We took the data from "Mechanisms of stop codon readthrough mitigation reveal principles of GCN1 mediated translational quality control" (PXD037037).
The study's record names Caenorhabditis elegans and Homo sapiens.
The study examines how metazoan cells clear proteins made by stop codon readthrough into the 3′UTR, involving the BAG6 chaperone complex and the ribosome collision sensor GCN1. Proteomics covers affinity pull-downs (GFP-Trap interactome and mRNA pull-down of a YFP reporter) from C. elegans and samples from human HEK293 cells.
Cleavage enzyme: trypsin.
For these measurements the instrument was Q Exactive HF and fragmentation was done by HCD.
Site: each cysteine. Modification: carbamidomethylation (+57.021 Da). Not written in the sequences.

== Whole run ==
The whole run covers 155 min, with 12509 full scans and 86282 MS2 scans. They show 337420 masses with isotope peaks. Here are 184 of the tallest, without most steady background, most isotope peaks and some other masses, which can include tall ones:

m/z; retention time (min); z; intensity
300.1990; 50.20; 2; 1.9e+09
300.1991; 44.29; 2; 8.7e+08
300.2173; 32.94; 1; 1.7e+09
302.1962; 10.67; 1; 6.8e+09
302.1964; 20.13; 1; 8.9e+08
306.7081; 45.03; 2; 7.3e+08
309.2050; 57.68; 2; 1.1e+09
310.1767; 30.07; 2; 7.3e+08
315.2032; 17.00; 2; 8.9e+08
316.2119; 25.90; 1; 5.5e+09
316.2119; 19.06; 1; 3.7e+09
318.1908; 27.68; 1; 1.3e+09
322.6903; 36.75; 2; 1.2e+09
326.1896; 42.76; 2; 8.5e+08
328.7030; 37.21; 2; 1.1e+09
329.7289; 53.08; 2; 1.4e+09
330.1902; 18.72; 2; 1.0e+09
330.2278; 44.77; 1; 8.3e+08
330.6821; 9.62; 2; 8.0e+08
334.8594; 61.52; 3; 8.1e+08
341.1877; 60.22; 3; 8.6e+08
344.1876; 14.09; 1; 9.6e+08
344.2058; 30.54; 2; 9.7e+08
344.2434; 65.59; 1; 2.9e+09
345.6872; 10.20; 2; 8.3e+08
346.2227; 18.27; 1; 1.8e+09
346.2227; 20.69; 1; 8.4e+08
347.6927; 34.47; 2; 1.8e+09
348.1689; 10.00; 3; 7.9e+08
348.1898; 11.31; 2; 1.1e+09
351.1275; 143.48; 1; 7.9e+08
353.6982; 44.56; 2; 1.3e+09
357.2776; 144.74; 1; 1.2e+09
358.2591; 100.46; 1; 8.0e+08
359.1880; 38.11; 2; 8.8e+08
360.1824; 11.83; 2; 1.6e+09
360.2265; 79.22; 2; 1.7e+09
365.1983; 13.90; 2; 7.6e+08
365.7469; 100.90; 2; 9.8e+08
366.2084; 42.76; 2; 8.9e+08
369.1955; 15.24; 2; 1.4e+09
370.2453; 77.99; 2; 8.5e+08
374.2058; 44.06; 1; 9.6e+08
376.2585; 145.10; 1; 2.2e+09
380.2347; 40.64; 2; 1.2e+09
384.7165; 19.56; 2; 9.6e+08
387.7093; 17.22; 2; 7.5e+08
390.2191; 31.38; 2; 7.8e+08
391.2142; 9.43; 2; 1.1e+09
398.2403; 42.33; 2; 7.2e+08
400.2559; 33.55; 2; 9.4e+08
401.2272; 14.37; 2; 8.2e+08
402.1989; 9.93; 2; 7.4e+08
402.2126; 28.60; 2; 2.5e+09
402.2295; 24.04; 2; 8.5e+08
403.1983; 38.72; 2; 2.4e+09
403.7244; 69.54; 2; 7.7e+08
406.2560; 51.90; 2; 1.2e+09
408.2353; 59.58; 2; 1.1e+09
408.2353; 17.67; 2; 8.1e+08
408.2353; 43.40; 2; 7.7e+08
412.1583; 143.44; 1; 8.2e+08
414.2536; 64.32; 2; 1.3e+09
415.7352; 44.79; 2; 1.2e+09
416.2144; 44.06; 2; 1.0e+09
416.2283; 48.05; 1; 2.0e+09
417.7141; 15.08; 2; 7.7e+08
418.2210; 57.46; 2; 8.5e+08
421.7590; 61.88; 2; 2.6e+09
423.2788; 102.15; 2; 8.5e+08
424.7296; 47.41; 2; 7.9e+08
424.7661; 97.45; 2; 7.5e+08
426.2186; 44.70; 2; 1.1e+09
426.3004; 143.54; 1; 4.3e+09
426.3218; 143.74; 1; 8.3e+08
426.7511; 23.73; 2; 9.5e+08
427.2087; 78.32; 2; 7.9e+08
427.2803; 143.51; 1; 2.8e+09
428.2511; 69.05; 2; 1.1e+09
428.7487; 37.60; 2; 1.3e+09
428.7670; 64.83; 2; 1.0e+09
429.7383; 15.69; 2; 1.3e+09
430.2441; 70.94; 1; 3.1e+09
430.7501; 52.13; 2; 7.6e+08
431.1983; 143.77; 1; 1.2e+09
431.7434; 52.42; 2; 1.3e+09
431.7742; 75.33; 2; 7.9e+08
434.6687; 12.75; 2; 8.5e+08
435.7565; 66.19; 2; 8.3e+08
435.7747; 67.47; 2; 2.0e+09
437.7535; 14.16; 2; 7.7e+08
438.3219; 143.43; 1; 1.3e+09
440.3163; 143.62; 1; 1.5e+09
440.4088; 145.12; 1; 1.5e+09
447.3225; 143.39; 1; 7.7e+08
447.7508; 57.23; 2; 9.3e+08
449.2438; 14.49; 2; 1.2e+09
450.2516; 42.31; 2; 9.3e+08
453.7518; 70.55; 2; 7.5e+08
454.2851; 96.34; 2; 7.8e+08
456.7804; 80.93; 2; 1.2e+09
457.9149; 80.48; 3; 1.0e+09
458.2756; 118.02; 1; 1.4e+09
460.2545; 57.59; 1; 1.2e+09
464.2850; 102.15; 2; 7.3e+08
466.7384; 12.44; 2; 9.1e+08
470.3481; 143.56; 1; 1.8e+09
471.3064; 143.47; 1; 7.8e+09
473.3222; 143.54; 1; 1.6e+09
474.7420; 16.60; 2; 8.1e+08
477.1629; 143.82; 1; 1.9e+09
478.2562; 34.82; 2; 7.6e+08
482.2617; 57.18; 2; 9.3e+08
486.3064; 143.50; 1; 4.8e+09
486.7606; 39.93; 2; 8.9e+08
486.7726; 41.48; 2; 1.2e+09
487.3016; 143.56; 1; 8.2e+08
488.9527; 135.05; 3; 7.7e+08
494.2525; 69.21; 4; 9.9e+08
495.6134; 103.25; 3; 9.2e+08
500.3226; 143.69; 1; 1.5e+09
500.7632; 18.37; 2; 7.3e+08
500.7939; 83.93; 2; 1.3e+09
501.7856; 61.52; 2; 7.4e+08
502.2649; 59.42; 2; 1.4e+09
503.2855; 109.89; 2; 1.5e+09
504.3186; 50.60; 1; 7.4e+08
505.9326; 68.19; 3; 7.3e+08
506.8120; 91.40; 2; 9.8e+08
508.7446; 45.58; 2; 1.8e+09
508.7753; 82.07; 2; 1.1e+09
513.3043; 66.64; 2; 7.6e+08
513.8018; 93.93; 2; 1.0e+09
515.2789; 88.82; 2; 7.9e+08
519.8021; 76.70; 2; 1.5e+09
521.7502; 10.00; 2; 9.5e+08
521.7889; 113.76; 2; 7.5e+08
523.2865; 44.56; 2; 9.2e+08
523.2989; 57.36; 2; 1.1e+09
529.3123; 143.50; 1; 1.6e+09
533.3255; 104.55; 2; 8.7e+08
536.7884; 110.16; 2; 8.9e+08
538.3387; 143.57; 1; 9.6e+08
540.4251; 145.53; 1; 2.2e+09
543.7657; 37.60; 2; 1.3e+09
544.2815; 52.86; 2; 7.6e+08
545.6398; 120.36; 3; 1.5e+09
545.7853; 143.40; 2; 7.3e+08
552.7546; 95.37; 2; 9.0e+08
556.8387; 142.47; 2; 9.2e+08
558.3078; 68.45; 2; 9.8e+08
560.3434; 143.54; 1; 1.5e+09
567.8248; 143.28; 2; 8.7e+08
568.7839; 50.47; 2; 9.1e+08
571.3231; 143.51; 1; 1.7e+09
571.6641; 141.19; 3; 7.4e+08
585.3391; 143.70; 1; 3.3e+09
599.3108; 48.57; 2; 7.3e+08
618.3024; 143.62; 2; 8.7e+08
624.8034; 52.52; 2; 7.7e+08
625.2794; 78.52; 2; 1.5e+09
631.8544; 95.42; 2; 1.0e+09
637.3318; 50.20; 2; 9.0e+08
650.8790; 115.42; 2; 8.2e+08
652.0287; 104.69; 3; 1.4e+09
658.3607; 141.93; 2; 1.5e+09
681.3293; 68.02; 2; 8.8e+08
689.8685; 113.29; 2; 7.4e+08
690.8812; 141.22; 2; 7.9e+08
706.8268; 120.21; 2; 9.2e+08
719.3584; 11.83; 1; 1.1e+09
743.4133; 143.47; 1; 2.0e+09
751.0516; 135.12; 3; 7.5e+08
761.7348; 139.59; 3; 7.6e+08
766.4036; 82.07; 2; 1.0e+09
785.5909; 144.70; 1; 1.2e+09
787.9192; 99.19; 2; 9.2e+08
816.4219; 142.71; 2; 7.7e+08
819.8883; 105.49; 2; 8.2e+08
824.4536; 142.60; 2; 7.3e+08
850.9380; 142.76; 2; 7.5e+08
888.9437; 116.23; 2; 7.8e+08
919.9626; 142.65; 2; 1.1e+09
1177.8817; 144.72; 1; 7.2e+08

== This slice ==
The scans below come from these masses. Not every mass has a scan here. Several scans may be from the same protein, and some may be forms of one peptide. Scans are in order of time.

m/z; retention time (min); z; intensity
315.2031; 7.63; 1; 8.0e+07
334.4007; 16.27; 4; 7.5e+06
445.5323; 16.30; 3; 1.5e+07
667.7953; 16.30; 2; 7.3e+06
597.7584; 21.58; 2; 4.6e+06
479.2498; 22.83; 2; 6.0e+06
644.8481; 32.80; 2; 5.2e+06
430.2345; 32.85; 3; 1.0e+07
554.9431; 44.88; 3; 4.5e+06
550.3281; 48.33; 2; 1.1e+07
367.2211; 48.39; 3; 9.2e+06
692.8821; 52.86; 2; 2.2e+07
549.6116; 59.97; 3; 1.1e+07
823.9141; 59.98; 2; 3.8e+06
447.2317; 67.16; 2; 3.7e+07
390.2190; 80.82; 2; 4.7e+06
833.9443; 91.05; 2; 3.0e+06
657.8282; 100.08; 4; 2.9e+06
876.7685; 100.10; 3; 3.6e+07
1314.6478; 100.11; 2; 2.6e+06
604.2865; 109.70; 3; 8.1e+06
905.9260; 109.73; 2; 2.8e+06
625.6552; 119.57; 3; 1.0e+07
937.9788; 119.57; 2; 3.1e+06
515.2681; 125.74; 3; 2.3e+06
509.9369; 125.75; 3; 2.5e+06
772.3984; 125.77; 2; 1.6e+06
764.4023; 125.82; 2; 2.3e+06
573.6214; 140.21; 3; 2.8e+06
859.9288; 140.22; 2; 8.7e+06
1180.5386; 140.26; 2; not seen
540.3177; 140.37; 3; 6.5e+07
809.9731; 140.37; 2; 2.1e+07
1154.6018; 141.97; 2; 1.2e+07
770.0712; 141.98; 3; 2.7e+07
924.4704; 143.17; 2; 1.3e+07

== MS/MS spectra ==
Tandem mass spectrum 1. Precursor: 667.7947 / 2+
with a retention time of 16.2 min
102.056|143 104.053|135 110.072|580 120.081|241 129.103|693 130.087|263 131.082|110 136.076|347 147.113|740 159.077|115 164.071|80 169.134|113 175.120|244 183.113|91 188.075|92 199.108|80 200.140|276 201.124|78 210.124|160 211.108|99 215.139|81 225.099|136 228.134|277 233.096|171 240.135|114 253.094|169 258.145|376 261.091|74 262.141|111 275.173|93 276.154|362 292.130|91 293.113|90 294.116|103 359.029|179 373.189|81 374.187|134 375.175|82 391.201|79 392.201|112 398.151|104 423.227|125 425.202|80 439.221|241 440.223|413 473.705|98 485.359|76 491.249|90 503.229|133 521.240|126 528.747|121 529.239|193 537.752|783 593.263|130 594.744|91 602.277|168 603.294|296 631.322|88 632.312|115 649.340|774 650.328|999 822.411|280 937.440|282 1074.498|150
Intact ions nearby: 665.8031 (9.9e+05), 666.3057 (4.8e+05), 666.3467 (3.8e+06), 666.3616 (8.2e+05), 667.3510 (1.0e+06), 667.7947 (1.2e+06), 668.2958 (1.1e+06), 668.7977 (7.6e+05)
Peaks accounted for: 147.11: y1 +K | 276.15: y2 +E | 822.41: y6 | 937.44: y7 +D | 1074.50: y8 +H | 537.75: y8++ | 602.28: y9++ +E | 261.09: b2 +ME | 398.15: b3 +H | 594.74: b9++ | 129.10: y1-H2O | 130.09: y1-NH3 | 258.15: y2-H2O | 528.75: y8-H2O++ | 529.24: y8-NH3++ | 593.26: y9-H2O++ | 233.10: a2 | 102.06: imm. E | 104.05: imm. M | 110.07: imm. H | 120.08: imm. F
Best match: MEHDFRENEK (confidence 0.99)
Source protein: Myosin-11 (nmy-1, Q20641)

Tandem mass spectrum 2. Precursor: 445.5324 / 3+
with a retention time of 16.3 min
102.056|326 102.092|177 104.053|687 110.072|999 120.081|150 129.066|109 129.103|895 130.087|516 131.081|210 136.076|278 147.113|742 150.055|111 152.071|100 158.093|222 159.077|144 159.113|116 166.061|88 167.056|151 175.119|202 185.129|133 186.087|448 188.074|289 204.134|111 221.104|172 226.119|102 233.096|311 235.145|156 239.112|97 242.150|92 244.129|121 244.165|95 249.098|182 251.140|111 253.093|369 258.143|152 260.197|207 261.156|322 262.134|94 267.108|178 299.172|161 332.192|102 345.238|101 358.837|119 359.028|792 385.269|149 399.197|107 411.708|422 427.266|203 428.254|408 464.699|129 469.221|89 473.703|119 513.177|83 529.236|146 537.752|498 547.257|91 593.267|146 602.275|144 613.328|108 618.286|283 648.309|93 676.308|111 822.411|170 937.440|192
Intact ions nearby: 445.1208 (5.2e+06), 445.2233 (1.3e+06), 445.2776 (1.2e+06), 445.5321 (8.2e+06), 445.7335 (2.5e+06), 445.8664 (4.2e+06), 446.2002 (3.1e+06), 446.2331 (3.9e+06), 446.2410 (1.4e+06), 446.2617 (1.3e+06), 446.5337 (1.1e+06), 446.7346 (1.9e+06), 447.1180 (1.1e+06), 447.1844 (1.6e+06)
Same neutral mass as scan 1, at another charge and at about the same time. Shared peaks include scan 1's y1, y6, y7, y8++ and y9++.
Peaks accounted for: 147.11: y1 +K | 822.41: y6 | 411.71: y6++ | 937.44: y7 +D | 469.22: y7++ | 537.75: y8++ +H | 358.84: y8+++ | 602.28: y9++ +E | 513.18: b4 | 129.10: y1-H2O | 130.09: y1-NH3 | 258.14: y2-H2O | 529.24: y8-NH3++ | 593.27: y9-H2O++ | 233.10: a2 | 102.06: imm. E | 104.05: imm. M | 110.07: imm. H | 120.08: imm. F
Best match: MEHDFRENEK (confidence 0.98)
Source protein: Myosin-11 (nmy-1, Q20641)

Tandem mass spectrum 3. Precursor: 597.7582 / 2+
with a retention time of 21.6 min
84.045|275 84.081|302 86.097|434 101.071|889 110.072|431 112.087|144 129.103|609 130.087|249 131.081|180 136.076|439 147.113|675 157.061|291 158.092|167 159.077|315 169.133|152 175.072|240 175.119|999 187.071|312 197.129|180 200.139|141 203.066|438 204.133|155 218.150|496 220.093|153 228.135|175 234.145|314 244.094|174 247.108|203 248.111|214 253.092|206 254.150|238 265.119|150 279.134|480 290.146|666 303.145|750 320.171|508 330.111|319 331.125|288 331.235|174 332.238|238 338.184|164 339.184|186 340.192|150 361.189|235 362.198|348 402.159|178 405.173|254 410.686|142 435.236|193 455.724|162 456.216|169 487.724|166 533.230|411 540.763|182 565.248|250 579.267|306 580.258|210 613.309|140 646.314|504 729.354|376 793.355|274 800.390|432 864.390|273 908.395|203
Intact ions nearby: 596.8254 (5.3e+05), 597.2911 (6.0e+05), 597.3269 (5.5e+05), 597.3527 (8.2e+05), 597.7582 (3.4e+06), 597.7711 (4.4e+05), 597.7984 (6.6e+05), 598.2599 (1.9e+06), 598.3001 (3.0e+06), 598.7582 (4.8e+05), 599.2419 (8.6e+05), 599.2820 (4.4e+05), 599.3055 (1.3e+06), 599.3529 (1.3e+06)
Peaks accounted for: 175.12: y1 +R | 290.15: y2 +D | 405.17: y3 +D | 533.23: y4 +Q | 646.31: y5 +L | 793.36: y6 +M(ox) | 864.39: y7 +A | 203.07: b2 +SD | 331.13: b3 +Q | 402.16: b4 +A | 158.09: y1-NH3 | 729.35: y6-CH4SO | 800.39: y7-CH4SO | 487.72: y8-H2O++ | 175.07: a2 | 84.05: imm. Q-NH3 | 86.10: imm. L/I | 101.07: imm. Q | 112.09: imm. R-NH3
Best match: SDQAM(ox)LQDDR (confidence 0.99)
Source protein: Myosin-11 (nmy-1, Q20641)

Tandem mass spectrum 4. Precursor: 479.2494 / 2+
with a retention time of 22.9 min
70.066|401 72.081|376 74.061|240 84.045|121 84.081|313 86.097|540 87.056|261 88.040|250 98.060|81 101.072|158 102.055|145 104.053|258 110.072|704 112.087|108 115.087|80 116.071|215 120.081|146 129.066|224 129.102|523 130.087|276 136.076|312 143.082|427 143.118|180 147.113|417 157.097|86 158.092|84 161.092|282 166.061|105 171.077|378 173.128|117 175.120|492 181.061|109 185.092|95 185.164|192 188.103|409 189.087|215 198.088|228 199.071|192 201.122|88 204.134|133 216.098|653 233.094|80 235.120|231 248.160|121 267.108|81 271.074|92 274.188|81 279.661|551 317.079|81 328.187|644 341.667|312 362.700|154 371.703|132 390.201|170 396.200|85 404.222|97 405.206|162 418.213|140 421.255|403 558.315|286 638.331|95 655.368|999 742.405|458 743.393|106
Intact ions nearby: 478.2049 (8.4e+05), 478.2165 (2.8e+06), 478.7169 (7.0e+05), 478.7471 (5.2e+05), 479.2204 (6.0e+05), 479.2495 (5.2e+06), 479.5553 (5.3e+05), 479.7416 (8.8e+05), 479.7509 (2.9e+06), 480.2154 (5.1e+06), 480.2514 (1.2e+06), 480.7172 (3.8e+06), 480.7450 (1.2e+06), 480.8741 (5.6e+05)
Peaks accounted for: 175.12: y1 +R | 274.19: y2 +V | 421.26: y3 +F | 558.32: y4 +H | 279.66: y4++ | 655.37: y5 +P | 328.19: y5++ | 742.41: y6 +S | 371.70: y6++ | 216.10: b2 +NT | 158.09: y1-NH3 | 362.70: y6-H2O++ | 198.09: b2-H2O | 199.07: b2-NH3 | 87.06: a1 | 188.10: a2 | 157.10: int(SP-CO) | 161.09: int(TS-CO) | 171.08: int(TS-H2O) | 185.09: int(SP) | 189.09: int(TS) | 235.12: int(PH) | 70.07: imm. P | 72.08: imm. V | 74.06: imm. T | 110.07: imm. H | 112.09: imm. R-NH3 | 120.08: imm. F
Best match: NTSPHFVR (confidence 0.99)
Source protein: Myosin-11 (nmy-1, Q20641)

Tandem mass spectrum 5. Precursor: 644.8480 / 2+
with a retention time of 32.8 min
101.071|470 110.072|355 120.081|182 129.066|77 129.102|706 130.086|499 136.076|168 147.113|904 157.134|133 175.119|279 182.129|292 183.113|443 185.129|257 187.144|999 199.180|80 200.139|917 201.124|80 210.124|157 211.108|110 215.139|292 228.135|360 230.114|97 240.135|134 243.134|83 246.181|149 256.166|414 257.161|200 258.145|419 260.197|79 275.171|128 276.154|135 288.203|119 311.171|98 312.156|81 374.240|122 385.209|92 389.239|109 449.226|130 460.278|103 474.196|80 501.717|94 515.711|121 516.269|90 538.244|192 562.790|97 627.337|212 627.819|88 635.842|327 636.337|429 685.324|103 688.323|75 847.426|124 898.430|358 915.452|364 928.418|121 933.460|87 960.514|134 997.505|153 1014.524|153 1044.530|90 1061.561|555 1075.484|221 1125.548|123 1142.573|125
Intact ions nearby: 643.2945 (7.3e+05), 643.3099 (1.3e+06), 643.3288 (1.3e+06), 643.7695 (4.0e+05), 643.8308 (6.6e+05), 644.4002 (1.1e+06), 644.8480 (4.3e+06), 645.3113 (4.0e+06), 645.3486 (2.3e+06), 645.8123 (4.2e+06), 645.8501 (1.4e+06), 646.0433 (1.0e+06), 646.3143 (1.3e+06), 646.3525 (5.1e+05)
Peaks accounted for: 147.11: y1 +K | 275.17: y2 +Q | 374.24: y3 +V | 847.43: y7 | 960.51: y8 +I | 1061.56: y9 +T | 228.14: b2 +QV | 915.45: b8 | 1014.52: b9 +V | 1142.57: b10 +Q | 129.10: y1-H2O | 130.09: y1-NH3 | 257.16: y2-H2O | 258.15: y2-NH3 | 1044.53: y9-NH3 | 210.12: b2-H2O | 211.11: b2-NH3 | 311.17: b3-H2O | 312.16: b3-NH3 | 898.43: b8-NH3 | 449.23: b8-H2O++ | 997.51: b9-NH3 | 1125.55: b10-NH3 | 562.79: b10-H2O++ | 101.07: a1 | 200.14: a2 | 635.84: prec-H2O++ | 636.34: prec-NH3++ | 183.11: int(VT-H2O) | 187.14: int(TI-CO) | 201.12: int(VT) | 215.14: int(TI) | 474.20: int(SRDD)
Best match: QVTISRDDVQK (confidence 0.99)
Source protein: Myosin-11 (nmy-1, Q20641)

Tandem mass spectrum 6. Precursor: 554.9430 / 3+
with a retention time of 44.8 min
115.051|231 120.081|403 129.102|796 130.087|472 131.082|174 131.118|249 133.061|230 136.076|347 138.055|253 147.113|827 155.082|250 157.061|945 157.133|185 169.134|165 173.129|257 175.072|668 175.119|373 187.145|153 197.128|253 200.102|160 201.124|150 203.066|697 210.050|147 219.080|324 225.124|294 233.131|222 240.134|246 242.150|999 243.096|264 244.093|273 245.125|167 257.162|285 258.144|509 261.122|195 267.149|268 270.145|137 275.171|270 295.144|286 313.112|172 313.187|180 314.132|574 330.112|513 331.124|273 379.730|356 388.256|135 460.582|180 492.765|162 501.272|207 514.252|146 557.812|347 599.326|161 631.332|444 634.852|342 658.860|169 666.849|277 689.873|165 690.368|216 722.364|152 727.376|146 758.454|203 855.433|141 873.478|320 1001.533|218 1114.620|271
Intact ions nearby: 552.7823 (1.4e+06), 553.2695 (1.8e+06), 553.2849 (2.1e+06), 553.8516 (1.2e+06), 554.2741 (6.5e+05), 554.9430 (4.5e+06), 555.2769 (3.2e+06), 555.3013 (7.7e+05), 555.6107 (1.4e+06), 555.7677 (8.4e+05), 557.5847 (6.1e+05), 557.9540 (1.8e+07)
Compared with scan 3, the neutral mass is about 468.31 Da heavier. Recurring here: that scan's b2 and b3. Moved by the same mass: scan 3's y2 to 758.45 (y6 here), y3 to 873.48 (y7 here), y4 to 1001.53 (y8 here), y5 to 1114.62 (y9 here).
Peaks accounted for: 147.11: y1 +K | 275.17: y2 +Q | 388.26: y3 +I | 758.45: y6 +DRV | 379.73: y6++ | 873.48: y7 +D | 1001.53: y8 +Q | 501.27: y8++ | 1114.62: y9 +L | 557.81: y9++ | 631.33: y10++ +M(ox) | 666.85: y11++ +A | 203.07: b2 +SD | 331.12: b3 +Q | 129.10: y1-H2O | 130.09: y1-NH3 | 257.16: y2-H2O | 258.14: y2-NH3 | 634.85: y11-CH4SO++ | 722.36: y12-NH3++ | 313.11: b3-H2O | 175.07: a2
Best match: SDQAM(ox)LQDDRVIQK (confidence 0.99)
Source protein: Myosin-11 (nmy-1, Q20641)

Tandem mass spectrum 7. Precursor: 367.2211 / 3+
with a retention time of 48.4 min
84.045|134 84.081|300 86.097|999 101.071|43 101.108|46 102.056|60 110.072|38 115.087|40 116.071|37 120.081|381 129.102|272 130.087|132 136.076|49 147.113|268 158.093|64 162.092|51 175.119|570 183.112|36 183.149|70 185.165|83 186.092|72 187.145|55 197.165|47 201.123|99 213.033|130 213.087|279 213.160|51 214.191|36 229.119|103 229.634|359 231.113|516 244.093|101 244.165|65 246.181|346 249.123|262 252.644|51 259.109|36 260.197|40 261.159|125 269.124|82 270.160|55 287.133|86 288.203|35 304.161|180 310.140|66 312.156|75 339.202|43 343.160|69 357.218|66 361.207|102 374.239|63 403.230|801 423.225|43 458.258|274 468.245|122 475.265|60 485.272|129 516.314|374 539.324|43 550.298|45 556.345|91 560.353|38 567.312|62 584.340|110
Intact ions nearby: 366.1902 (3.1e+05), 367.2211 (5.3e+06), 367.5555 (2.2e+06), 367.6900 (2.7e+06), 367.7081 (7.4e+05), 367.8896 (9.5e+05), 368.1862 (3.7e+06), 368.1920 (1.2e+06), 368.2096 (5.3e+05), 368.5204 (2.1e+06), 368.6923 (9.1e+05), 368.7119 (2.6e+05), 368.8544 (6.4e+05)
Peaks accounted for: 175.12: y1 +R | 304.16: y2 +E | 403.23: y3 +V | 516.31: y4 +I | 485.27: b4 | 584.34: b5 +V | 158.09: y1-NH3 | 287.13: y2-NH3 | 339.20: b3-H2O | 468.25: b4-NH3 | 567.31: b5-NH3 | 101.11: a1 | 214.19: a2 | 556.35: a5 | 343.16: int(DQV) | 84.05: imm. E-H2O | 84.08: imm. K-NH3 | 86.10: imm. L/I | 101.07: imm. Q | 102.06: imm. E
Best match: KLDQVIVER (confidence 0.99)
Source protein: Myosin-11 (nmy-1, Q20641)

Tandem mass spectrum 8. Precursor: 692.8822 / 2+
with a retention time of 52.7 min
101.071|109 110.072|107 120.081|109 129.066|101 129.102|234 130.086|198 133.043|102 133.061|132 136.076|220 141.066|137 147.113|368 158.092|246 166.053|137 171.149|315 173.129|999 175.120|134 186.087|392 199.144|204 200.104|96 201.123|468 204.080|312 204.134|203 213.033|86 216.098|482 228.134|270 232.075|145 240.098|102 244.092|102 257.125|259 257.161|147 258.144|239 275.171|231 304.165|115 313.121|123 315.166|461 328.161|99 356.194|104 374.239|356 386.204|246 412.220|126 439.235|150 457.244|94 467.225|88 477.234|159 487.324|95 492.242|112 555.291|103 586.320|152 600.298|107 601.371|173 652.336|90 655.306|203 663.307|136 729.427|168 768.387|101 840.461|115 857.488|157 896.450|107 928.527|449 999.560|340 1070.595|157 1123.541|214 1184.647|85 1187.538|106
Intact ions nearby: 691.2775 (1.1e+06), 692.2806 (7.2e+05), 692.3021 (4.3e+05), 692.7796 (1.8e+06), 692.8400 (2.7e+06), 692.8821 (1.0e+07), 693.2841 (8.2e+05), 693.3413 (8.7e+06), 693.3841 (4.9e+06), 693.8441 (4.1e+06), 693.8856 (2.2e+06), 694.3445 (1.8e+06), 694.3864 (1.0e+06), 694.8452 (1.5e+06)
Peaks accounted for: 147.11: y1 +K | 275.17: y2 +Q | 374.24: y3 +V | 487.32: y4 +I | 601.37: y5 +N | 729.43: y6 +Q | 857.49: y7 +Q | 928.53: y8 +A | 999.56: y9 +A | 1070.60: y10 +A | 1184.65: y11 +N | 201.12: b2 +SL | 315.17: b3 +N | 386.20: b4 +A | 457.24: b5 +A | 129.10: y1-H2O | 130.09: y1-NH3 | 257.16: y2-H2O | 258.14: y2-NH3 | 840.46: y7-NH3 | 439.24: b5-H2O | 173.13: a2 | 158.09: int(NA-CO) | 186.09: int(NA) | 200.10: int(AQ) | 228.13: int(LN) | 257.13: int(QQ) | 328.16: int(AQQ) | 356.19: int(QNI) | 101.07: imm. Q
Best match: SLNAAAQQNIVQK (confidence 0.99)
Source protein: Myosin-11 (nmy-1, Q20641)
Probably co-isolated: VVGSM(ox)QLYSTER [z=2] - 175.12: y1 | 199.14: b2 | 492.24: y4 | 655.31: y5 | 768.39: y6 | 896.45: y7 | 1187.54: y10

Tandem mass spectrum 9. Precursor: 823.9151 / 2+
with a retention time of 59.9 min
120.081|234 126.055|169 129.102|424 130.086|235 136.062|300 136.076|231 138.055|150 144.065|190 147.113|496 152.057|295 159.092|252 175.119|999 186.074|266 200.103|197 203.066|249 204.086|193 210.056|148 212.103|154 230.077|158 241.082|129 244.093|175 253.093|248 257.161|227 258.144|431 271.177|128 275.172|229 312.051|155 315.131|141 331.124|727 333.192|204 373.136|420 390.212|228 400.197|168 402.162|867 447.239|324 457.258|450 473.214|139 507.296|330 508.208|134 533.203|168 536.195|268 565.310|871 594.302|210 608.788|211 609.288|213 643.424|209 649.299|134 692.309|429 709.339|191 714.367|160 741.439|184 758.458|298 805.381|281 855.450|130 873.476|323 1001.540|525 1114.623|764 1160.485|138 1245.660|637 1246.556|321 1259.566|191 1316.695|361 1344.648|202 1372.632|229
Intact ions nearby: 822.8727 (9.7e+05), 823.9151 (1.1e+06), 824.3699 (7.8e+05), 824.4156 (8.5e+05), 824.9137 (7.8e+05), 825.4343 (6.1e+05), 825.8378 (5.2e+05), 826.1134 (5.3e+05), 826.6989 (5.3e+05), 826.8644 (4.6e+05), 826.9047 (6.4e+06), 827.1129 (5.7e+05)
Against scan 6, the neutral mass is about 15.99 Da lighter. Shared peaks include that scan's b2, b3, y1, y2, y6, y7, y8 and y9.
Peaks accounted for: 147.11: y1 +K | 275.17: y2 +Q | 643.42: y5 +RVI | 758.46: y6 +D | 873.48: y7 +D | 1001.54: y8 +Q | 1114.62: y9 +L | 1245.66: y10 +M | 1316.70: y11 +A | 203.07: b2 +SD | 331.12: b3 +Q | 402.16: b4 +A | 533.20: b5 +M | 1160.49: b10 | 1259.57: b11 +V | 129.10: y1-H2O | 130.09: y1-NH3 | 257.16: y2-H2O | 258.14: y2-NH3 | 714.37: y12-NH3++ | 315.13: int(DQA)
Best match: SDQAMLQDDRVIQK (confidence 0.99)
Source protein: Myosin-11 (nmy-1, Q20641)

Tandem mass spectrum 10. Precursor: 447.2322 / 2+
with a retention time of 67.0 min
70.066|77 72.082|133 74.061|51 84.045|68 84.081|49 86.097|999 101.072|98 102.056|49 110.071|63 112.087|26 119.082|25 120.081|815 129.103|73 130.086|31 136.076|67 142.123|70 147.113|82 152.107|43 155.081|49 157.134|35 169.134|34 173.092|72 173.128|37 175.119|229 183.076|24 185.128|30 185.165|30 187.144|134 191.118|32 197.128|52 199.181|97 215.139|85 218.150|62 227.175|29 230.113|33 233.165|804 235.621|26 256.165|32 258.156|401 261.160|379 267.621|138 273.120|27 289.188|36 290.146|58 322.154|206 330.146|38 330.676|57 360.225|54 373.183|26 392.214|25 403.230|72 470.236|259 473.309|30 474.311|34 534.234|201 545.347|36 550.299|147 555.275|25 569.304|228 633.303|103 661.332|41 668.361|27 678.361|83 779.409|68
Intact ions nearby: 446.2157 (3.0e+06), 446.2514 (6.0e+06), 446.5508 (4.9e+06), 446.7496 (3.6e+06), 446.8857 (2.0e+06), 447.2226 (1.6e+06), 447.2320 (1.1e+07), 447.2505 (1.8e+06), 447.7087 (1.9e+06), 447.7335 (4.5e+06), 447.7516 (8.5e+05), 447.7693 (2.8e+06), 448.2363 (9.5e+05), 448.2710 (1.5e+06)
Peaks accounted for: 175.12: y1 +R | 322.15: y2 +M(ox) | 534.23: y4 +PD | 267.62: y4++ | 633.30: y5 +V | 261.16: b2 +FI | 360.23: b3 +V | 258.16: y2-CH4SO | 373.18: y3-CH4SO | 470.24: y4-CH4SO | 235.62: y4-CH4SO++ | 569.30: y5-CH4SO | 233.17: a2 | 169.13: int(VP-CO) | 197.13: int(VP) | 70.07: imm. P | 72.08: imm. V | 86.10: imm. L/I | 112.09: imm. R-NH3 | 120.08: imm. F
Best match: FIVPDM(ox)R (confidence 0.85)
Source protein: Myosin-11 (nmy-1, Q20641)

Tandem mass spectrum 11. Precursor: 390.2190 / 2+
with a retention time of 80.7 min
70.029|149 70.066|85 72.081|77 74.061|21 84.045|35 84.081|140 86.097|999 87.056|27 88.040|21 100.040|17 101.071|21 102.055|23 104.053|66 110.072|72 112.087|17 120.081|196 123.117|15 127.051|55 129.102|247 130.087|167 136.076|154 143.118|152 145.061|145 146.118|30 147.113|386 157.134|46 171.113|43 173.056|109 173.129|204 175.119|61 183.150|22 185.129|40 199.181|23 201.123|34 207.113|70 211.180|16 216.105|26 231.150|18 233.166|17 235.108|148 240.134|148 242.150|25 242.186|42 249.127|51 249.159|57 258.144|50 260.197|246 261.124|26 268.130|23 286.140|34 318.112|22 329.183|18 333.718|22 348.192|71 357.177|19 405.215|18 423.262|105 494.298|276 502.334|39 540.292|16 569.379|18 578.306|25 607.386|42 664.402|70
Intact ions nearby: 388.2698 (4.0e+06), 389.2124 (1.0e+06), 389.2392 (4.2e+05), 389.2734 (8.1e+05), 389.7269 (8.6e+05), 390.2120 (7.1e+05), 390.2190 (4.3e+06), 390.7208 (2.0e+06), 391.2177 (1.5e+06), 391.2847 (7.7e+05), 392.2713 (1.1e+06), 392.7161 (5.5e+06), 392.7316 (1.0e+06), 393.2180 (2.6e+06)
Peaks accounted for: 147.11: y1 +K | 260.20: y2 +L | 423.26: y3 +Y | 494.30: y4 +A | 607.39: y5 +L | 664.40: y6 +G | 173.06: b2 +N(deam)G | 286.14: b3 +L | 357.18: b4 +A | 129.10: y1-H2O | 130.09: y1-NH3 | 242.19: y2-H2O | 268.13: b3-H2O | 88.04: a1 | 145.06: a2 | 258.14: a3 | 329.18: a4 | 143.12: int(GL-CO) | 157.13: int(LA-CO) | 171.11: int(GL) | 185.13: int(LA) | 207.11: int(AY-CO) | 235.11: int(AY) | 242.15: int(GLA) | 348.19: int(LAY) | 405.22: int(GLAY) | 84.08: imm. K-NH3 | 86.10: imm. L/I | 136.08: imm. Y
Best match: N(deam)GLAYLK (confidence 0.99)
Source protein: Myosin-11 (nmy-1, Q20641)

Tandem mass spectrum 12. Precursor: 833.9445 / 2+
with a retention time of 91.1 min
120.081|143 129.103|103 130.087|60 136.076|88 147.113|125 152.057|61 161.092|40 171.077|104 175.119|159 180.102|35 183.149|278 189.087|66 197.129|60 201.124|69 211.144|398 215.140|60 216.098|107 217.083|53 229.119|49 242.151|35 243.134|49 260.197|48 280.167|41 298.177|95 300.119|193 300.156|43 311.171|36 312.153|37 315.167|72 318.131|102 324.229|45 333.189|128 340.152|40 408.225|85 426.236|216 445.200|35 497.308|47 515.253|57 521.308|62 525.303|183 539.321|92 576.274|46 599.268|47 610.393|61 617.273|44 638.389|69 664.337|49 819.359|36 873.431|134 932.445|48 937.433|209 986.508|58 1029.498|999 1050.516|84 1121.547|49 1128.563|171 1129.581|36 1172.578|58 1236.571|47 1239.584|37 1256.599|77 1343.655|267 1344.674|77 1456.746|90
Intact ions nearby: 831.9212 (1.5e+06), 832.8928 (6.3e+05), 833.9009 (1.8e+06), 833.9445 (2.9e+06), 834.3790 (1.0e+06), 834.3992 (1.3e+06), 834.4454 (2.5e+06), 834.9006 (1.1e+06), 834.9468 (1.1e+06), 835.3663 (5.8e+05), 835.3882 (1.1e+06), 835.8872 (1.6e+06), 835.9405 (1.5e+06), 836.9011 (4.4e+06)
Peaks accounted for: 175.12: y1 +R | 333.19: y3 +AS | 576.27: y5 +QD | 819.36: y7 +NE | 932.45: y8 +L | 1029.50: y9 +P | 515.25: y9++ | 1128.56: y10 +V | 1343.66: y12 +SQ | 1456.75: y13 +I | 211.14: b2 +IP | 324.23: b3 +I | 539.32: b5 +SQ | 638.39: b6 +V | 521.31: b5-H2O | 183.15: a2 | 610.39: a6 | 197.13: int(VP) | 201.12: int(IS) | 216.10: int(SQ) | 280.17: int(PIS-H2O) | 298.18: int(PIS) | 315.17: int(SQV) | 426.24: int(PISQ) | 525.30: int(PISQV)
Best match: IPISQVPLNEQDASR (confidence 0.99)
Source protein: Lysophosphatidylinositol acyltransferase 10 (bus-18, Q20800)

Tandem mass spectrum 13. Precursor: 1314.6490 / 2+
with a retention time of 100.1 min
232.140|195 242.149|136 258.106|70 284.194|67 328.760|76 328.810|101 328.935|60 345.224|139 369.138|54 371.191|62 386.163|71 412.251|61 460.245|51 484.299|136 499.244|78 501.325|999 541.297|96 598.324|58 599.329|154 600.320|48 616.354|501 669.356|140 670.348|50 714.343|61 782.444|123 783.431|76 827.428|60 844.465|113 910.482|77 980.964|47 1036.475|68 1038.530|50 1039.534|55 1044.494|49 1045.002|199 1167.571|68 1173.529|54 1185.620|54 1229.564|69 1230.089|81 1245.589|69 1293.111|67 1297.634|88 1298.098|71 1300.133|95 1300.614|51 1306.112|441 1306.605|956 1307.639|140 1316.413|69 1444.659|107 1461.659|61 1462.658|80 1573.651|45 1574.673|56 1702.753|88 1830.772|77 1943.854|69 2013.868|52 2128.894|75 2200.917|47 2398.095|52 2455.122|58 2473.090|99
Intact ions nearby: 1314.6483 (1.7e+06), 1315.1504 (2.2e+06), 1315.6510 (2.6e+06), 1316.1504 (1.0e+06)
Peaks accounted for: 232.14: y2 +GR | 501.33: y4 +IR | 616.35: y5 +D | 844.47: y7 +LD | 1044.49: y18++ | 284.19: b3 +AVI | 412.25: b4 +Q | 541.30: b5 +E | 669.36: b6 +Q | 782.44: b7 +L | 910.48: b8 +Q | 484.30: y4-NH3 | 599.33: y5-NH3 | 714.34: y6-NH3 | 827.43: y7-NH3 | 1444.66: y13-NH3 | 1306.11: prec-NH3++ | 242.15: int(IQ) | 371.19: int(IQE) | 1306.61: prec-NH3++ isotope
Best match: AVIQEQLQQESENSAELDDIRGR (confidence 0.90)
Source protein: Myosin-11 (nmy-1, Q20641)

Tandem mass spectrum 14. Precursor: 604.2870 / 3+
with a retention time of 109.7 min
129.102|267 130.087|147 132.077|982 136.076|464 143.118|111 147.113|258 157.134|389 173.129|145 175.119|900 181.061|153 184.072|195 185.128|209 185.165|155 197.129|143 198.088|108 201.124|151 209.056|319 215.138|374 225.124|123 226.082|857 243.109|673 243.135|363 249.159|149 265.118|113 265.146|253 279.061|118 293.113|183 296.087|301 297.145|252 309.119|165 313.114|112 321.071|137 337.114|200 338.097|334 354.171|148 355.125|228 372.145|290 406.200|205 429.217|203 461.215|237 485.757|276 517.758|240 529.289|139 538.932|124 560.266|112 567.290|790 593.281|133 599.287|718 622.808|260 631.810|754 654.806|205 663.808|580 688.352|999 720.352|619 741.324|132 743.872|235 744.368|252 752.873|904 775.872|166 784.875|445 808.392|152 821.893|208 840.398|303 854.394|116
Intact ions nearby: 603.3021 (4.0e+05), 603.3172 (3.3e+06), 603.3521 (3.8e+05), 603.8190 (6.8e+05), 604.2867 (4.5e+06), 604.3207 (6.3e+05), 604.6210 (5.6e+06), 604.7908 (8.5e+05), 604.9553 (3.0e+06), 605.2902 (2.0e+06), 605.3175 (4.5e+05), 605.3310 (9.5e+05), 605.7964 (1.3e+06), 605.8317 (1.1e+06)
Peaks accounted for: 175.12: y1 +R | 593.28: y4 +M(ox)RD | 297.15: y4++ | 461.22: y7++ +VND | 517.76: y8++ +I | 599.29: y9++ +Y | 663.81: y10++ +E | 720.35: y11++ +L | 784.88: y12++ +E | 243.11: b2 +NQ | 429.22: y3-NH3 | 265.15: y4-CH4SO++ | 485.76: y8-CH4SO++ | 567.29: y9-CH4SO++ | 631.81: y10-CH4SO++ | 654.81: y10-H2O++ | 688.35: y11-CH4SO++ | 752.87: y12-CH4SO++ | 775.87: y12-H2O++ | 840.40: y13-NH3++ | 226.08: b2-NH3 | 355.13: b3-NH3 | 406.20: int(LEY) | 136.08: imm. Y
Best match: NQELEYIVNDM(ox)RDR (confidence 0.99)
Source protein: Myosin-11 (nmy-1, Q20641)

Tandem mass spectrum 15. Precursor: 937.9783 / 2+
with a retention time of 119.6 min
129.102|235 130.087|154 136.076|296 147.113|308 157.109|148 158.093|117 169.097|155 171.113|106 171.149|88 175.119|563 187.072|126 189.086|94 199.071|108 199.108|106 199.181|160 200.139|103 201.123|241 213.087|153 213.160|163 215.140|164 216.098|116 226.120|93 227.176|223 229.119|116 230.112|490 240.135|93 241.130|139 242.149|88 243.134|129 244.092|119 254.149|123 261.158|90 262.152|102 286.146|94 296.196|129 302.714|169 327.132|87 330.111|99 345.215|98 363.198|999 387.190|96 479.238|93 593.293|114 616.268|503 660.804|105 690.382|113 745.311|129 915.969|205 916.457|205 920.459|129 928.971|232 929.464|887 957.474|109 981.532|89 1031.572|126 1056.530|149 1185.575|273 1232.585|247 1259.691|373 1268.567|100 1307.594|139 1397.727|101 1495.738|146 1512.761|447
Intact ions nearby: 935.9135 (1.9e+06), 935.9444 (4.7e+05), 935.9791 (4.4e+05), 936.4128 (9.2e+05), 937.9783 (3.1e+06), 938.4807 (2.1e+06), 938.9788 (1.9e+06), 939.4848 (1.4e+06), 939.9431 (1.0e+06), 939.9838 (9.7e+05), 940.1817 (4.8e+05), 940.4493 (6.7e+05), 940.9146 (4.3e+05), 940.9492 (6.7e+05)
Peaks accounted for: 175.12: y1 +R | 262.15: y2 +S | 363.20: y3 +T | 690.38: y6 +LVD | 1031.57: y9 +LVE | 1259.69: y11 +EV | 286.15: b2 +RE | 616.27: b5 +TND | 745.31: b6 +E | 957.47: b8 +VL | 479.24: b8++ | 1056.53: b9 +V | 1185.58: b10 +E | 593.29: b10++ | 1397.73: b12 +LV | 1512.76: b13 +D | 157.11: y1-H2O | 158.09: y1-NH3 | 1495.74: b13-NH3 | 928.97: prec-H2O++ | 929.46: prec-NH3++ | 189.09: int(TS) | 201.12: int(EV-CO) | 213.16: int(VL) | 215.14: int(EL-CO) | 216.10: int(TN) | 229.12: int(EV) | 243.13: int(EL)
Best match: RETNDEVLVELVDTSR (confidence 0.99)
Source protein: Myosin-11 (nmy-1, Q20641)

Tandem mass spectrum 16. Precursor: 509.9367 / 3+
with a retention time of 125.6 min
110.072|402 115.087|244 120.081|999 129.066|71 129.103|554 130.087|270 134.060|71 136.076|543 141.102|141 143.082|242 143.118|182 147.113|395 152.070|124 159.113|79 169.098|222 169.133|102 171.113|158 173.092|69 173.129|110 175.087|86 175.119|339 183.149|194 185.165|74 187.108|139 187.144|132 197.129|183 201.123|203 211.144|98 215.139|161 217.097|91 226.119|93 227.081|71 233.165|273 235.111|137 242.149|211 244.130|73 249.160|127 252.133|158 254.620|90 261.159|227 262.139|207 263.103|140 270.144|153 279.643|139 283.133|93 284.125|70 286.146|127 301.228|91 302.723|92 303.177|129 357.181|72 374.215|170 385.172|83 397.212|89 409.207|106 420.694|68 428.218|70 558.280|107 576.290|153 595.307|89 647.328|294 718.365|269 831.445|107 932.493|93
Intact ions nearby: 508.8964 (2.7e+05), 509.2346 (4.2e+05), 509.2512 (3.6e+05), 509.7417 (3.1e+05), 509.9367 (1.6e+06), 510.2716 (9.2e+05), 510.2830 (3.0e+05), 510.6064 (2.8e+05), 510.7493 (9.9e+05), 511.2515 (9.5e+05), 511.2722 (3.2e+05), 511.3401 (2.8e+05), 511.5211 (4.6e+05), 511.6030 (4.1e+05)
Peaks accounted for: 175.12: y1 +R | 303.18: y2 +Q | 374.22: y3 +A | 576.29: y4 +W(ox) | 647.33: y5 +A | 718.37: y6 +A | 831.45: y7 +L | 932.49: y8 +T | 143.08: b2 +AA | 242.15: b3 +V | 428.22: b5 +AD | 558.28: y4-H2O | 115.09: a2 | 252.13: int(PAT-H2O) | 270.14: int(PAT) | 284.13: int(ADP) | 385.17: int(DPAT)
Best match: AAVADPATLAAW(ox)AQR (confidence 0.90)
Source protein: Myosin-11 (nmy-1, Q20641)

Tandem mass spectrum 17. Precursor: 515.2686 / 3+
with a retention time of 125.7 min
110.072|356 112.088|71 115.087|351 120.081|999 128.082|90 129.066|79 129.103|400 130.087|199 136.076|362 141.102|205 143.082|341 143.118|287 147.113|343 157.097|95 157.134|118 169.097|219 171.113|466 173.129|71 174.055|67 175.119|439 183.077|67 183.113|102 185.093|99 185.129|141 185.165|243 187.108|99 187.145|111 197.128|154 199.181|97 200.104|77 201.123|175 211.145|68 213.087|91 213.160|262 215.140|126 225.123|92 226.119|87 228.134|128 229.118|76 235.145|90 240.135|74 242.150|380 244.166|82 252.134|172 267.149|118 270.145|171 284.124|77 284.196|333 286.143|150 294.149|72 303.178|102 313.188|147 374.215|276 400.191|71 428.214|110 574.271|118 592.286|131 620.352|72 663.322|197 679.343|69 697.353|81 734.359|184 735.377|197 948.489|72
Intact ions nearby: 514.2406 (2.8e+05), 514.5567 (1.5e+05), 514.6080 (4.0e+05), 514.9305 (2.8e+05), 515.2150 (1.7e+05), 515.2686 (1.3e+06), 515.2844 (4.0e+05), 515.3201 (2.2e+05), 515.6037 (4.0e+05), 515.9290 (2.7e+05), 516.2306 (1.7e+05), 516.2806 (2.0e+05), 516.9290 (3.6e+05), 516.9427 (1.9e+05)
Compared with scan 16, the neutral mass is about 16.00 Da heavier. Shared peaks include scan 16's b2, b3, b5, y1, y2 and y3. Moved by the same mass: scan 16's y4 to 592.29, y5 to 663.32, y6 to 734.36, y8 to 948.49.
Peaks accounted for: 175.12: y1 +R | 303.18: y2 +Q | 374.22: y3 +A | 592.29: y4 +W(diox) | 663.32: y5 +A | 734.36: y6 +A | 948.49: y8 +TL | 143.08: b2 +AA | 242.15: b3 +V | 313.19: b4 +A | 428.21: b5 +D | 697.35: b8 +PAT | 574.27: y4-H2O | 679.34: b8-H2O | 115.09: a2 | 252.13: int(PAT-H2O) | 270.15: int(PAT) | 284.12: int(ADP) | 112.09: imm. R-NH3
Best match: AAVADPATLAAW(diox)AQR (confidence 0.90)
Source protein: Myosin-11 (nmy-1, Q20641)

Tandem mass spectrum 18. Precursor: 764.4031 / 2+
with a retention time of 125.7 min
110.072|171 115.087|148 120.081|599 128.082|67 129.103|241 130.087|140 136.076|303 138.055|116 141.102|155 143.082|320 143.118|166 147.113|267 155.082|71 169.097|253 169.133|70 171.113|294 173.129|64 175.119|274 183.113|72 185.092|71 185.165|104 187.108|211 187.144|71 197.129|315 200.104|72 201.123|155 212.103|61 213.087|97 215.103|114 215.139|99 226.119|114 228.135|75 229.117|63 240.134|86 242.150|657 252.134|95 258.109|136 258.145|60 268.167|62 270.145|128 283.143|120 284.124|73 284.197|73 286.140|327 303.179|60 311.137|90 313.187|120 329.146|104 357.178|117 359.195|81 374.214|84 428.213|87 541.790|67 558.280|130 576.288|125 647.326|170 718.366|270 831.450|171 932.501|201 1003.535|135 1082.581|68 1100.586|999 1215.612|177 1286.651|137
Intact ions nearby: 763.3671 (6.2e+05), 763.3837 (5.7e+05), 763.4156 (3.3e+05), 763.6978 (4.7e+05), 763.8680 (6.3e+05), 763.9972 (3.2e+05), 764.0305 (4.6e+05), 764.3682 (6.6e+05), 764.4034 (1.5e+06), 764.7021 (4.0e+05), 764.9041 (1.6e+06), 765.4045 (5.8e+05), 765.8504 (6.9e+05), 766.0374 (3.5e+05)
Same neutral mass as scan 16, in a different charge state and at about the same time. Recurring here: that scan's y1, y2, y3, y4, y5, y6, y7 and y8.
Peaks accounted for: 175.12: y1 +R | 303.18: y2 +Q | 374.21: y3 +A | 576.29: y4 +W(ox) | 647.33: y5 +A | 718.37: y6 +A | 831.45: y7 +L | 932.50: y8 +T | 1003.54: y9 +A | 1100.59: y10 +P | 1215.61: y11 +D | 1286.65: y12 +A | 143.08: b2 +AA | 242.15: b3 +V | 313.19: b4 +A | 428.21: b5 +D | 558.28: y4-H2O | 1082.58: y10-H2O | 541.79: y10-H2O++ | 115.09: a2 | 141.10: int(PA-CO) | 143.12: int(AV-CO) | 169.10: int(PA) | 171.11: int(AV) | 185.09: int(DP-CO) | 187.14: int(TL-CO) | 197.13: int(TL-H2O) | 200.10: int(AQ) | 213.09: int(DP) | 215.14: int(TL) | 252.13: int(PAT-H2O) | 270.15: int(PAT) | 284.12: int(ADP) | 286.14: int(VAD) | 357.18: int(AVAD)
Best match: AAVADPATLAAW(ox)AQR (confidence 0.90)
Source protein: Myosin-11 (nmy-1, Q20641)

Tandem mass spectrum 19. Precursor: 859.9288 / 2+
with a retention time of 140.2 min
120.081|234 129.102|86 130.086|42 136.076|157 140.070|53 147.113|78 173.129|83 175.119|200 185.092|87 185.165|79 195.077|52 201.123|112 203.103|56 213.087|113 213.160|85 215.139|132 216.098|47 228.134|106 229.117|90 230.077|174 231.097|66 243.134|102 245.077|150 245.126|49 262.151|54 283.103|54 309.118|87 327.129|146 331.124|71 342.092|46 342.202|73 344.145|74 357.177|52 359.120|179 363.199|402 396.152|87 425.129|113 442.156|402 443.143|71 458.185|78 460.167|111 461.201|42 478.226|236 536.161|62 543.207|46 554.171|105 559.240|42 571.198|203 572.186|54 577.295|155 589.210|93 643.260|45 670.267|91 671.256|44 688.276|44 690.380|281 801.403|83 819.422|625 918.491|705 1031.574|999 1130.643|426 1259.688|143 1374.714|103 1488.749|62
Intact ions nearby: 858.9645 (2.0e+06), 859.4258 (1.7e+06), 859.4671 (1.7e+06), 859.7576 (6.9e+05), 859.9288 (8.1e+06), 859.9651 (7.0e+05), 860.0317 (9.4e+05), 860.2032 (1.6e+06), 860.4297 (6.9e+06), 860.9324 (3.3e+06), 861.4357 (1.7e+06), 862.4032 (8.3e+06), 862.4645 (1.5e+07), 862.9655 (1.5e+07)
Against scan 15, the neutral mass is about 156.10 Da lighter. Shared peaks include scan 15's y1, y2, y3, y6, y9 and y11. Moved by the same mass: scan 15's b5 to 460.17 (b4 here), b6 to 589.21 (b5 here).
Peaks accounted for: 175.12: y1 +R | 262.15: y2 +S | 363.20: y3 +T | 478.23: y4 +D | 577.30: y5 +V | 690.38: y6 +L | 819.42: y7 +E | 918.49: y8 +V | 1031.57: y9 +L | 1130.64: y10 +V | 1259.69: y11 +E | 1374.71: y12 +D | 1488.75: y13 +N | 231.10: b2 +ET | 460.17: b4 +ND | 589.21: b5 +E | 688.28: b6 +V | 245.13: y2-NH3 | 461.20: y4-NH3 | 801.40: y7-H2O | 213.09: b2-H2O | 327.13: b3-H2O | 442.16: b4-H2O | 443.14: b4-NH3 | 571.20: b5-H2O | 572.19: b5-NH3 | 670.27: b6-H2O | 671.26: b6-NH3 | 203.10: a2 | 185.17: int(VL-CO) | 201.12: int(EV-CO) | 213.16: int(VL) | 215.14: int(EL-CO) | 216.10: int(TN) | 229.12: int(EV) | 230.08: int(ND) | 243.13: int(EL) | 245.08: int(DE) | 331.12: int(TND) | 342.20: int(EVL) | 344.15: int(DEV) | 359.12: int(NDE) | 458.19: int(NDEV)
Best match: ETNDEVLVELVDTSR (confidence 0.99)
Source protein: Myosin-11 (nmy-1, Q20641)

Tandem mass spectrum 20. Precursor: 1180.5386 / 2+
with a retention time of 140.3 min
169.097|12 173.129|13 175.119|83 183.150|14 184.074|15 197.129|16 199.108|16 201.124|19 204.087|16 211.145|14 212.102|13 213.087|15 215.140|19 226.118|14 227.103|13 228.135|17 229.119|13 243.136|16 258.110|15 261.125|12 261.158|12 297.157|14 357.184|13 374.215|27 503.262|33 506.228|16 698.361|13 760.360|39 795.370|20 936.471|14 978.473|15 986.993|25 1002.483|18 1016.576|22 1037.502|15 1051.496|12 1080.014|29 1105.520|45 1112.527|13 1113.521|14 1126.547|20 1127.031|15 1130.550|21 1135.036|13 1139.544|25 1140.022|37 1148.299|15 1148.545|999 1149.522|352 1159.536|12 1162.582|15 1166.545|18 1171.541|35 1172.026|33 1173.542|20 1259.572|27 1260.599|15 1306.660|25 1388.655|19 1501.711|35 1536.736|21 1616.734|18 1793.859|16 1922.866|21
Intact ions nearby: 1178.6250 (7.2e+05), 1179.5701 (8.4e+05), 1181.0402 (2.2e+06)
Peaks accounted for: 175.12: y1 +R | 374.22: y3 +QA | 503.26: y4 +E | 760.36: y6 +QE | 1002.48: y8 +LE | 1130.55: y9 +Q | 1259.57: y10 +E | 1388.66: y11 +E | 1501.71: y12 +L | 1616.73: y13 +D | 936.47: y15++ +VR | 986.99: y16++ +T | 1051.50: y17++ +E | 357.18: y3-NH3 | 1112.53: y9-H2O | 1113.52: y9-NH3 | 978.47: y16-NH3++ | 1922.87: b16-CH4SO | 1148.55: prec-CH4SO++ | 1171.54: prec-H2O++ | 1172.03: prec-NH3++
Best match: (pyro)-QM(ox)ETVRDLEEQLEQEEQAR (confidence 0.99)
Source protein: Myosin-11 (nmy-1, Q20641)

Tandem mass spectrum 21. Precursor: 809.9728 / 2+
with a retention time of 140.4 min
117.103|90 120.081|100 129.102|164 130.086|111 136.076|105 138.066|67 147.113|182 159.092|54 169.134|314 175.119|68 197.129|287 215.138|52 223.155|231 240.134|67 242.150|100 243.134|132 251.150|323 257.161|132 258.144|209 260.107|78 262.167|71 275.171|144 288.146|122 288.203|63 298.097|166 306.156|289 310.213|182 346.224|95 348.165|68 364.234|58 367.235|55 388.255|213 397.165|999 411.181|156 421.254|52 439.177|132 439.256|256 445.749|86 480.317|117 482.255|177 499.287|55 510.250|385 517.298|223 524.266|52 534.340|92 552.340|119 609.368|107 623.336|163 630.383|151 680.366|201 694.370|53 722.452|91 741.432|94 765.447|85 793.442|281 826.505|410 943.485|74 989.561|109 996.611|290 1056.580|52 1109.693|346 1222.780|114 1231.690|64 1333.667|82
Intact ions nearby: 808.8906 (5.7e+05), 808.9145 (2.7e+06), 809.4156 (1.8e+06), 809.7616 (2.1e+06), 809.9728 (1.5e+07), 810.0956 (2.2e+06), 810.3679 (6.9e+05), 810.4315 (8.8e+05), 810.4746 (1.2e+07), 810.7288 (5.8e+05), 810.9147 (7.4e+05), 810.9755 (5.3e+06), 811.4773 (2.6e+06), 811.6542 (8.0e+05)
Peaks accounted for: 147.11: y1 +K | 275.17: y2 +Q | 388.26: y3 +L | 517.30: y4 +E | 630.38: y5 +I | 826.51: y7 +PV | 996.61: y9 +GL | 1109.69: y10 +L | 1222.78: y11 +L | 260.11: b2 +VC | 397.17: b3 +H | 510.25: b4 +L | 623.34: b5 +L | 793.44: b7 +GL | 445.75: b8++ +P | 989.56: b9 +V | 1231.69: b11 +IE | 129.10: y1-H2O | 130.09: y1-NH3 | 257.16: y2-H2O | 258.14: y2-NH3 | 499.29: y4-H2O | 482.26: a4 | 765.45: a7 | 169.13: int(PV-CO) | 197.13: int(PV) | 215.14: int(IE-CO) | 223.16: int(HL-CO) | 242.15: int(LQ) | 243.13: int(IE) | 251.15: int(HL) | 298.10: int(CH) | 310.21: int(LPV) | 364.23: int(HLL) | 367.24: int(GLPV) | 411.18: int(CHL) | 421.25: int(HLLG) | 439.26: int(PVIE) | 524.27: int(CHLL) | 552.34: int(PVIEL)
Best match: VCHLLGLPVIELQK (confidence 0.99)
Source protein: Myosin-11 (nmy-1, Q20641)

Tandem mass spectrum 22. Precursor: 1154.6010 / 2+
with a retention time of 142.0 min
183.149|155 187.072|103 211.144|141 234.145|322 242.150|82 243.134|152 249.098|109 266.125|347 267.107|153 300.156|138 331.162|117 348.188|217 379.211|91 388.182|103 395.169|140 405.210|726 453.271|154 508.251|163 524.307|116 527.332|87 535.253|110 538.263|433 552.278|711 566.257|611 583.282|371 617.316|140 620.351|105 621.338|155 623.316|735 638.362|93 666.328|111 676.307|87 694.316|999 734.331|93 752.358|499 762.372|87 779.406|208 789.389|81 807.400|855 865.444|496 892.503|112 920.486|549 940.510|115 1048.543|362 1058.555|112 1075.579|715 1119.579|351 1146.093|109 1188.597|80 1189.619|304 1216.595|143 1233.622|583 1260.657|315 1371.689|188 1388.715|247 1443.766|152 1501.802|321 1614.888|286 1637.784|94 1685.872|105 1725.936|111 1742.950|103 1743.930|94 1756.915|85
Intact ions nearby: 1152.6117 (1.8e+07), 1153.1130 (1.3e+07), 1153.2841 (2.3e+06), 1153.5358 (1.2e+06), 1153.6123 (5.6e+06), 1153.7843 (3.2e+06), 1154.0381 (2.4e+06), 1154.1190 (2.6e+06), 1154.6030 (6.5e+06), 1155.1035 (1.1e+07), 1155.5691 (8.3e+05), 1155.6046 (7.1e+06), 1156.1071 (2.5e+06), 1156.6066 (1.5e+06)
Peaks accounted for: 234.15: y2 +SK | 348.19: y3 +N | 405.21: y4 +G | 552.28: y5 +F | 623.32: y6 +A | 752.36: y7 +E | 865.44: y8 +L | 1075.58: y10 +PI | 1189.62: y11 +N | 1260.66: y12 +A | 1388.72: y13 +Q | 1501.80: y14 +L | 1614.89: y15 +L | 1742.95: y16 +Q | 940.51: y17++ +H | 187.07: b2 +GE | 300.16: b3 +L | 566.26: b5 +EH | 694.32: b6 +Q | 807.40: b7 +L | 920.49: b8 +L | 1048.54: b9 +Q | 1119.58: b10 +A | 1233.62: b11 +N | 617.32: b11++ | 1443.77: b13 +PI | 1756.92: b16 +LEA | 331.16: y3-NH3 | 388.18: y4-NH3 | 535.25: y5-NH3 | 1058.56: y10-NH3 | 1371.69: y13-NH3 | 676.31: b6-H2O | 789.39: b7-H2O | 1216.60: b11-NH3 | 538.26: a5 | 779.41: a7 | 1146.09: prec-NH3++ | 183.15: int(PI-CO) | 211.14: int(PI) | 242.15: int(QL) | 243.13: int(EL) | 249.10: int(EH-H2O) | 266.13: int(HQ) | 267.11: int(EH) | 379.21: int(HQL) | 395.17: int(EHQ) | 453.27: int(PILE) | 508.25: int(LEHQ) | 524.31: int(PILEA)
Best match: GELEHQLLQANPILEAFGNSK (confidence 0.99)
Source protein: Myosin-11 (nmy-1, Q20641)

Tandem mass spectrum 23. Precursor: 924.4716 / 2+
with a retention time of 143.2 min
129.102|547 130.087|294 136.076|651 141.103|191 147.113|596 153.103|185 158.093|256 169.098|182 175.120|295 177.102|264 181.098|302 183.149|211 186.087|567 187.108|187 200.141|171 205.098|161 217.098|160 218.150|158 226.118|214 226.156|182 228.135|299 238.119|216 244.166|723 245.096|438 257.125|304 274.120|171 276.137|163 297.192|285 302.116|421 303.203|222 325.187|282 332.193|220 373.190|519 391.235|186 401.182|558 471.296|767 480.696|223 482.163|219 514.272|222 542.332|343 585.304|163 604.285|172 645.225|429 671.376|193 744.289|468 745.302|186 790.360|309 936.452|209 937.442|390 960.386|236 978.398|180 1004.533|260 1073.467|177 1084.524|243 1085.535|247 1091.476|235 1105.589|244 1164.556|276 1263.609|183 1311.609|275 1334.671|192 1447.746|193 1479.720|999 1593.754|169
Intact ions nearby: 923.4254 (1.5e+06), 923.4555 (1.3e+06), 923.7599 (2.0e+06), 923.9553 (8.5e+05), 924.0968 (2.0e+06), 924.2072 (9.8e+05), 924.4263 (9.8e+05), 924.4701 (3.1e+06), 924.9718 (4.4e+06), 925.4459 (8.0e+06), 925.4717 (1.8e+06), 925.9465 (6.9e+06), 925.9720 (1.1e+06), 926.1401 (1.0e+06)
Peaks accounted for: 147.11: y1 +K | 244.17: y2 +P | 391.24: y3 +F | 1263.61: y10 | 1334.67: y11 +A | 1447.75: y12 +L | 245.10: b2 +PM(ox) | 302.12: b3 +G | 401.18: b4 +V | 514.27: b5 +L | 585.30: b6 +A | 129.10: y1-H2O | 130.09: y1-NH3 | 226.16: y2-H2O | 181.10: b2-CH4SO | 238.12: b3-CH4SO | 217.10: a2 | 274.12: a3 | 373.19: a4
Best match: PM(ox)GVLALLDEECLFPK (confidence 0.65); else P(ox)MGVLALLDEECLFPK (confidence 0.35)
The peaks do not settle the modification site.
Source protein: Myosin-11 (nmy-1, Q20641)

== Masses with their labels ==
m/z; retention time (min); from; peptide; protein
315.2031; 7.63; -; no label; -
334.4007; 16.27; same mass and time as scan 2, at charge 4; MEHDFRENEK; nmy-1
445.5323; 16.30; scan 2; MEHDFRENEK; nmy-1
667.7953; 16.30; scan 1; MEHDFRENEK; nmy-1
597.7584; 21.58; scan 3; SDQAM(ox)LQDDR; nmy-1
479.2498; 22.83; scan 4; NTSPHFVR; nmy-1
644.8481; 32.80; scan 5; QVTISRDDVQK; nmy-1
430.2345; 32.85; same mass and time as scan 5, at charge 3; QVTISRDDVQK; nmy-1
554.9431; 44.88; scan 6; SDQAM(ox)LQDDRVIQK; nmy-1
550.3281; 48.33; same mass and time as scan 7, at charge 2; KLDQVIVER; nmy-1
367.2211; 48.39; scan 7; KLDQVIVER; nmy-1
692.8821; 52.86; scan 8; SLNAAAQQNIVQK; nmy-1
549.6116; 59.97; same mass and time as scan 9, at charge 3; SDQAMLQDDRVIQK; nmy-1
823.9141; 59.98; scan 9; SDQAMLQDDRVIQK; nmy-1
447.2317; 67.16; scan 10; FIVPDM(ox)R; nmy-1
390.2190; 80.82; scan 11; N(deam)GLAYLK; nmy-1
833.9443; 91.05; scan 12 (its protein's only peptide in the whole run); IPISQVPLNEQDASR; bus-18 (rests on one peptide)
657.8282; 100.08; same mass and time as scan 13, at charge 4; AVIQEQLQQESENSAELDDIRGR; nmy-1
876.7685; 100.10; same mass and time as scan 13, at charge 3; AVIQEQLQQESENSAELDDIRGR; nmy-1
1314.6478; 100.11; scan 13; AVIQEQLQQESENSAELDDIRGR; nmy-1
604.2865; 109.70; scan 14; NQELEYIVNDM(ox)RDR; nmy-1
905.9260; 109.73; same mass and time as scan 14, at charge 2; NQELEYIVNDM(ox)RDR; nmy-1
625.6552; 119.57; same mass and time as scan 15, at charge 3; RETNDEVLVELVDTSR; nmy-1
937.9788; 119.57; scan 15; RETNDEVLVELVDTSR; nmy-1
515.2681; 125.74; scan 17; AAVADPATLAAW(diox)AQR; nmy-1
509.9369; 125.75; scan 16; AAVADPATLAAW(ox)AQR; nmy-1
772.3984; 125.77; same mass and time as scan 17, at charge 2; AAVADPATLAAW(diox)AQR; nmy-1
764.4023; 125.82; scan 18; AAVADPATLAAW(ox)AQR; nmy-1
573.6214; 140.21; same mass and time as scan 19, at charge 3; ETNDEVLVELVDTSR; nmy-1
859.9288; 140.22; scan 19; ETNDEVLVELVDTSR; nmy-1
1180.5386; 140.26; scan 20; (pyro)-QM(ox)ETVRDLEEQLEQEEQAR; nmy-1
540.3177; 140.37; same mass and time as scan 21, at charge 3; VCHLLGLPVIELQK; nmy-1
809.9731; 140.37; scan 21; VCHLLGLPVIELQK; nmy-1
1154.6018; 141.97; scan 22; GELEHQLLQANPILEAFGNSK; nmy-1
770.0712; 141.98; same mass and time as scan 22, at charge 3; GELEHQLLQANPILEAFGNSK; nmy-1
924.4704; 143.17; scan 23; PM(ox)GVLALLDEECLFPK (site uncertain); nmy-1

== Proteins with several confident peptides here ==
- Scans 1, 2, 3, 4, 5, 6, 7, 8, 9, 10, 11, 13, 14, 15, 16, 17, 18, 19, 20, 21, 22 and 23: 18 peptides of Myosin-11 (nmy-1, Q20641). These scans cover residues 12-26, 45-71, 199-211, 219-239, 374-401, 532-547, 567-573, 669-676, 821-827, 870-911, 916-929 and 947-965 of its 1963 residues.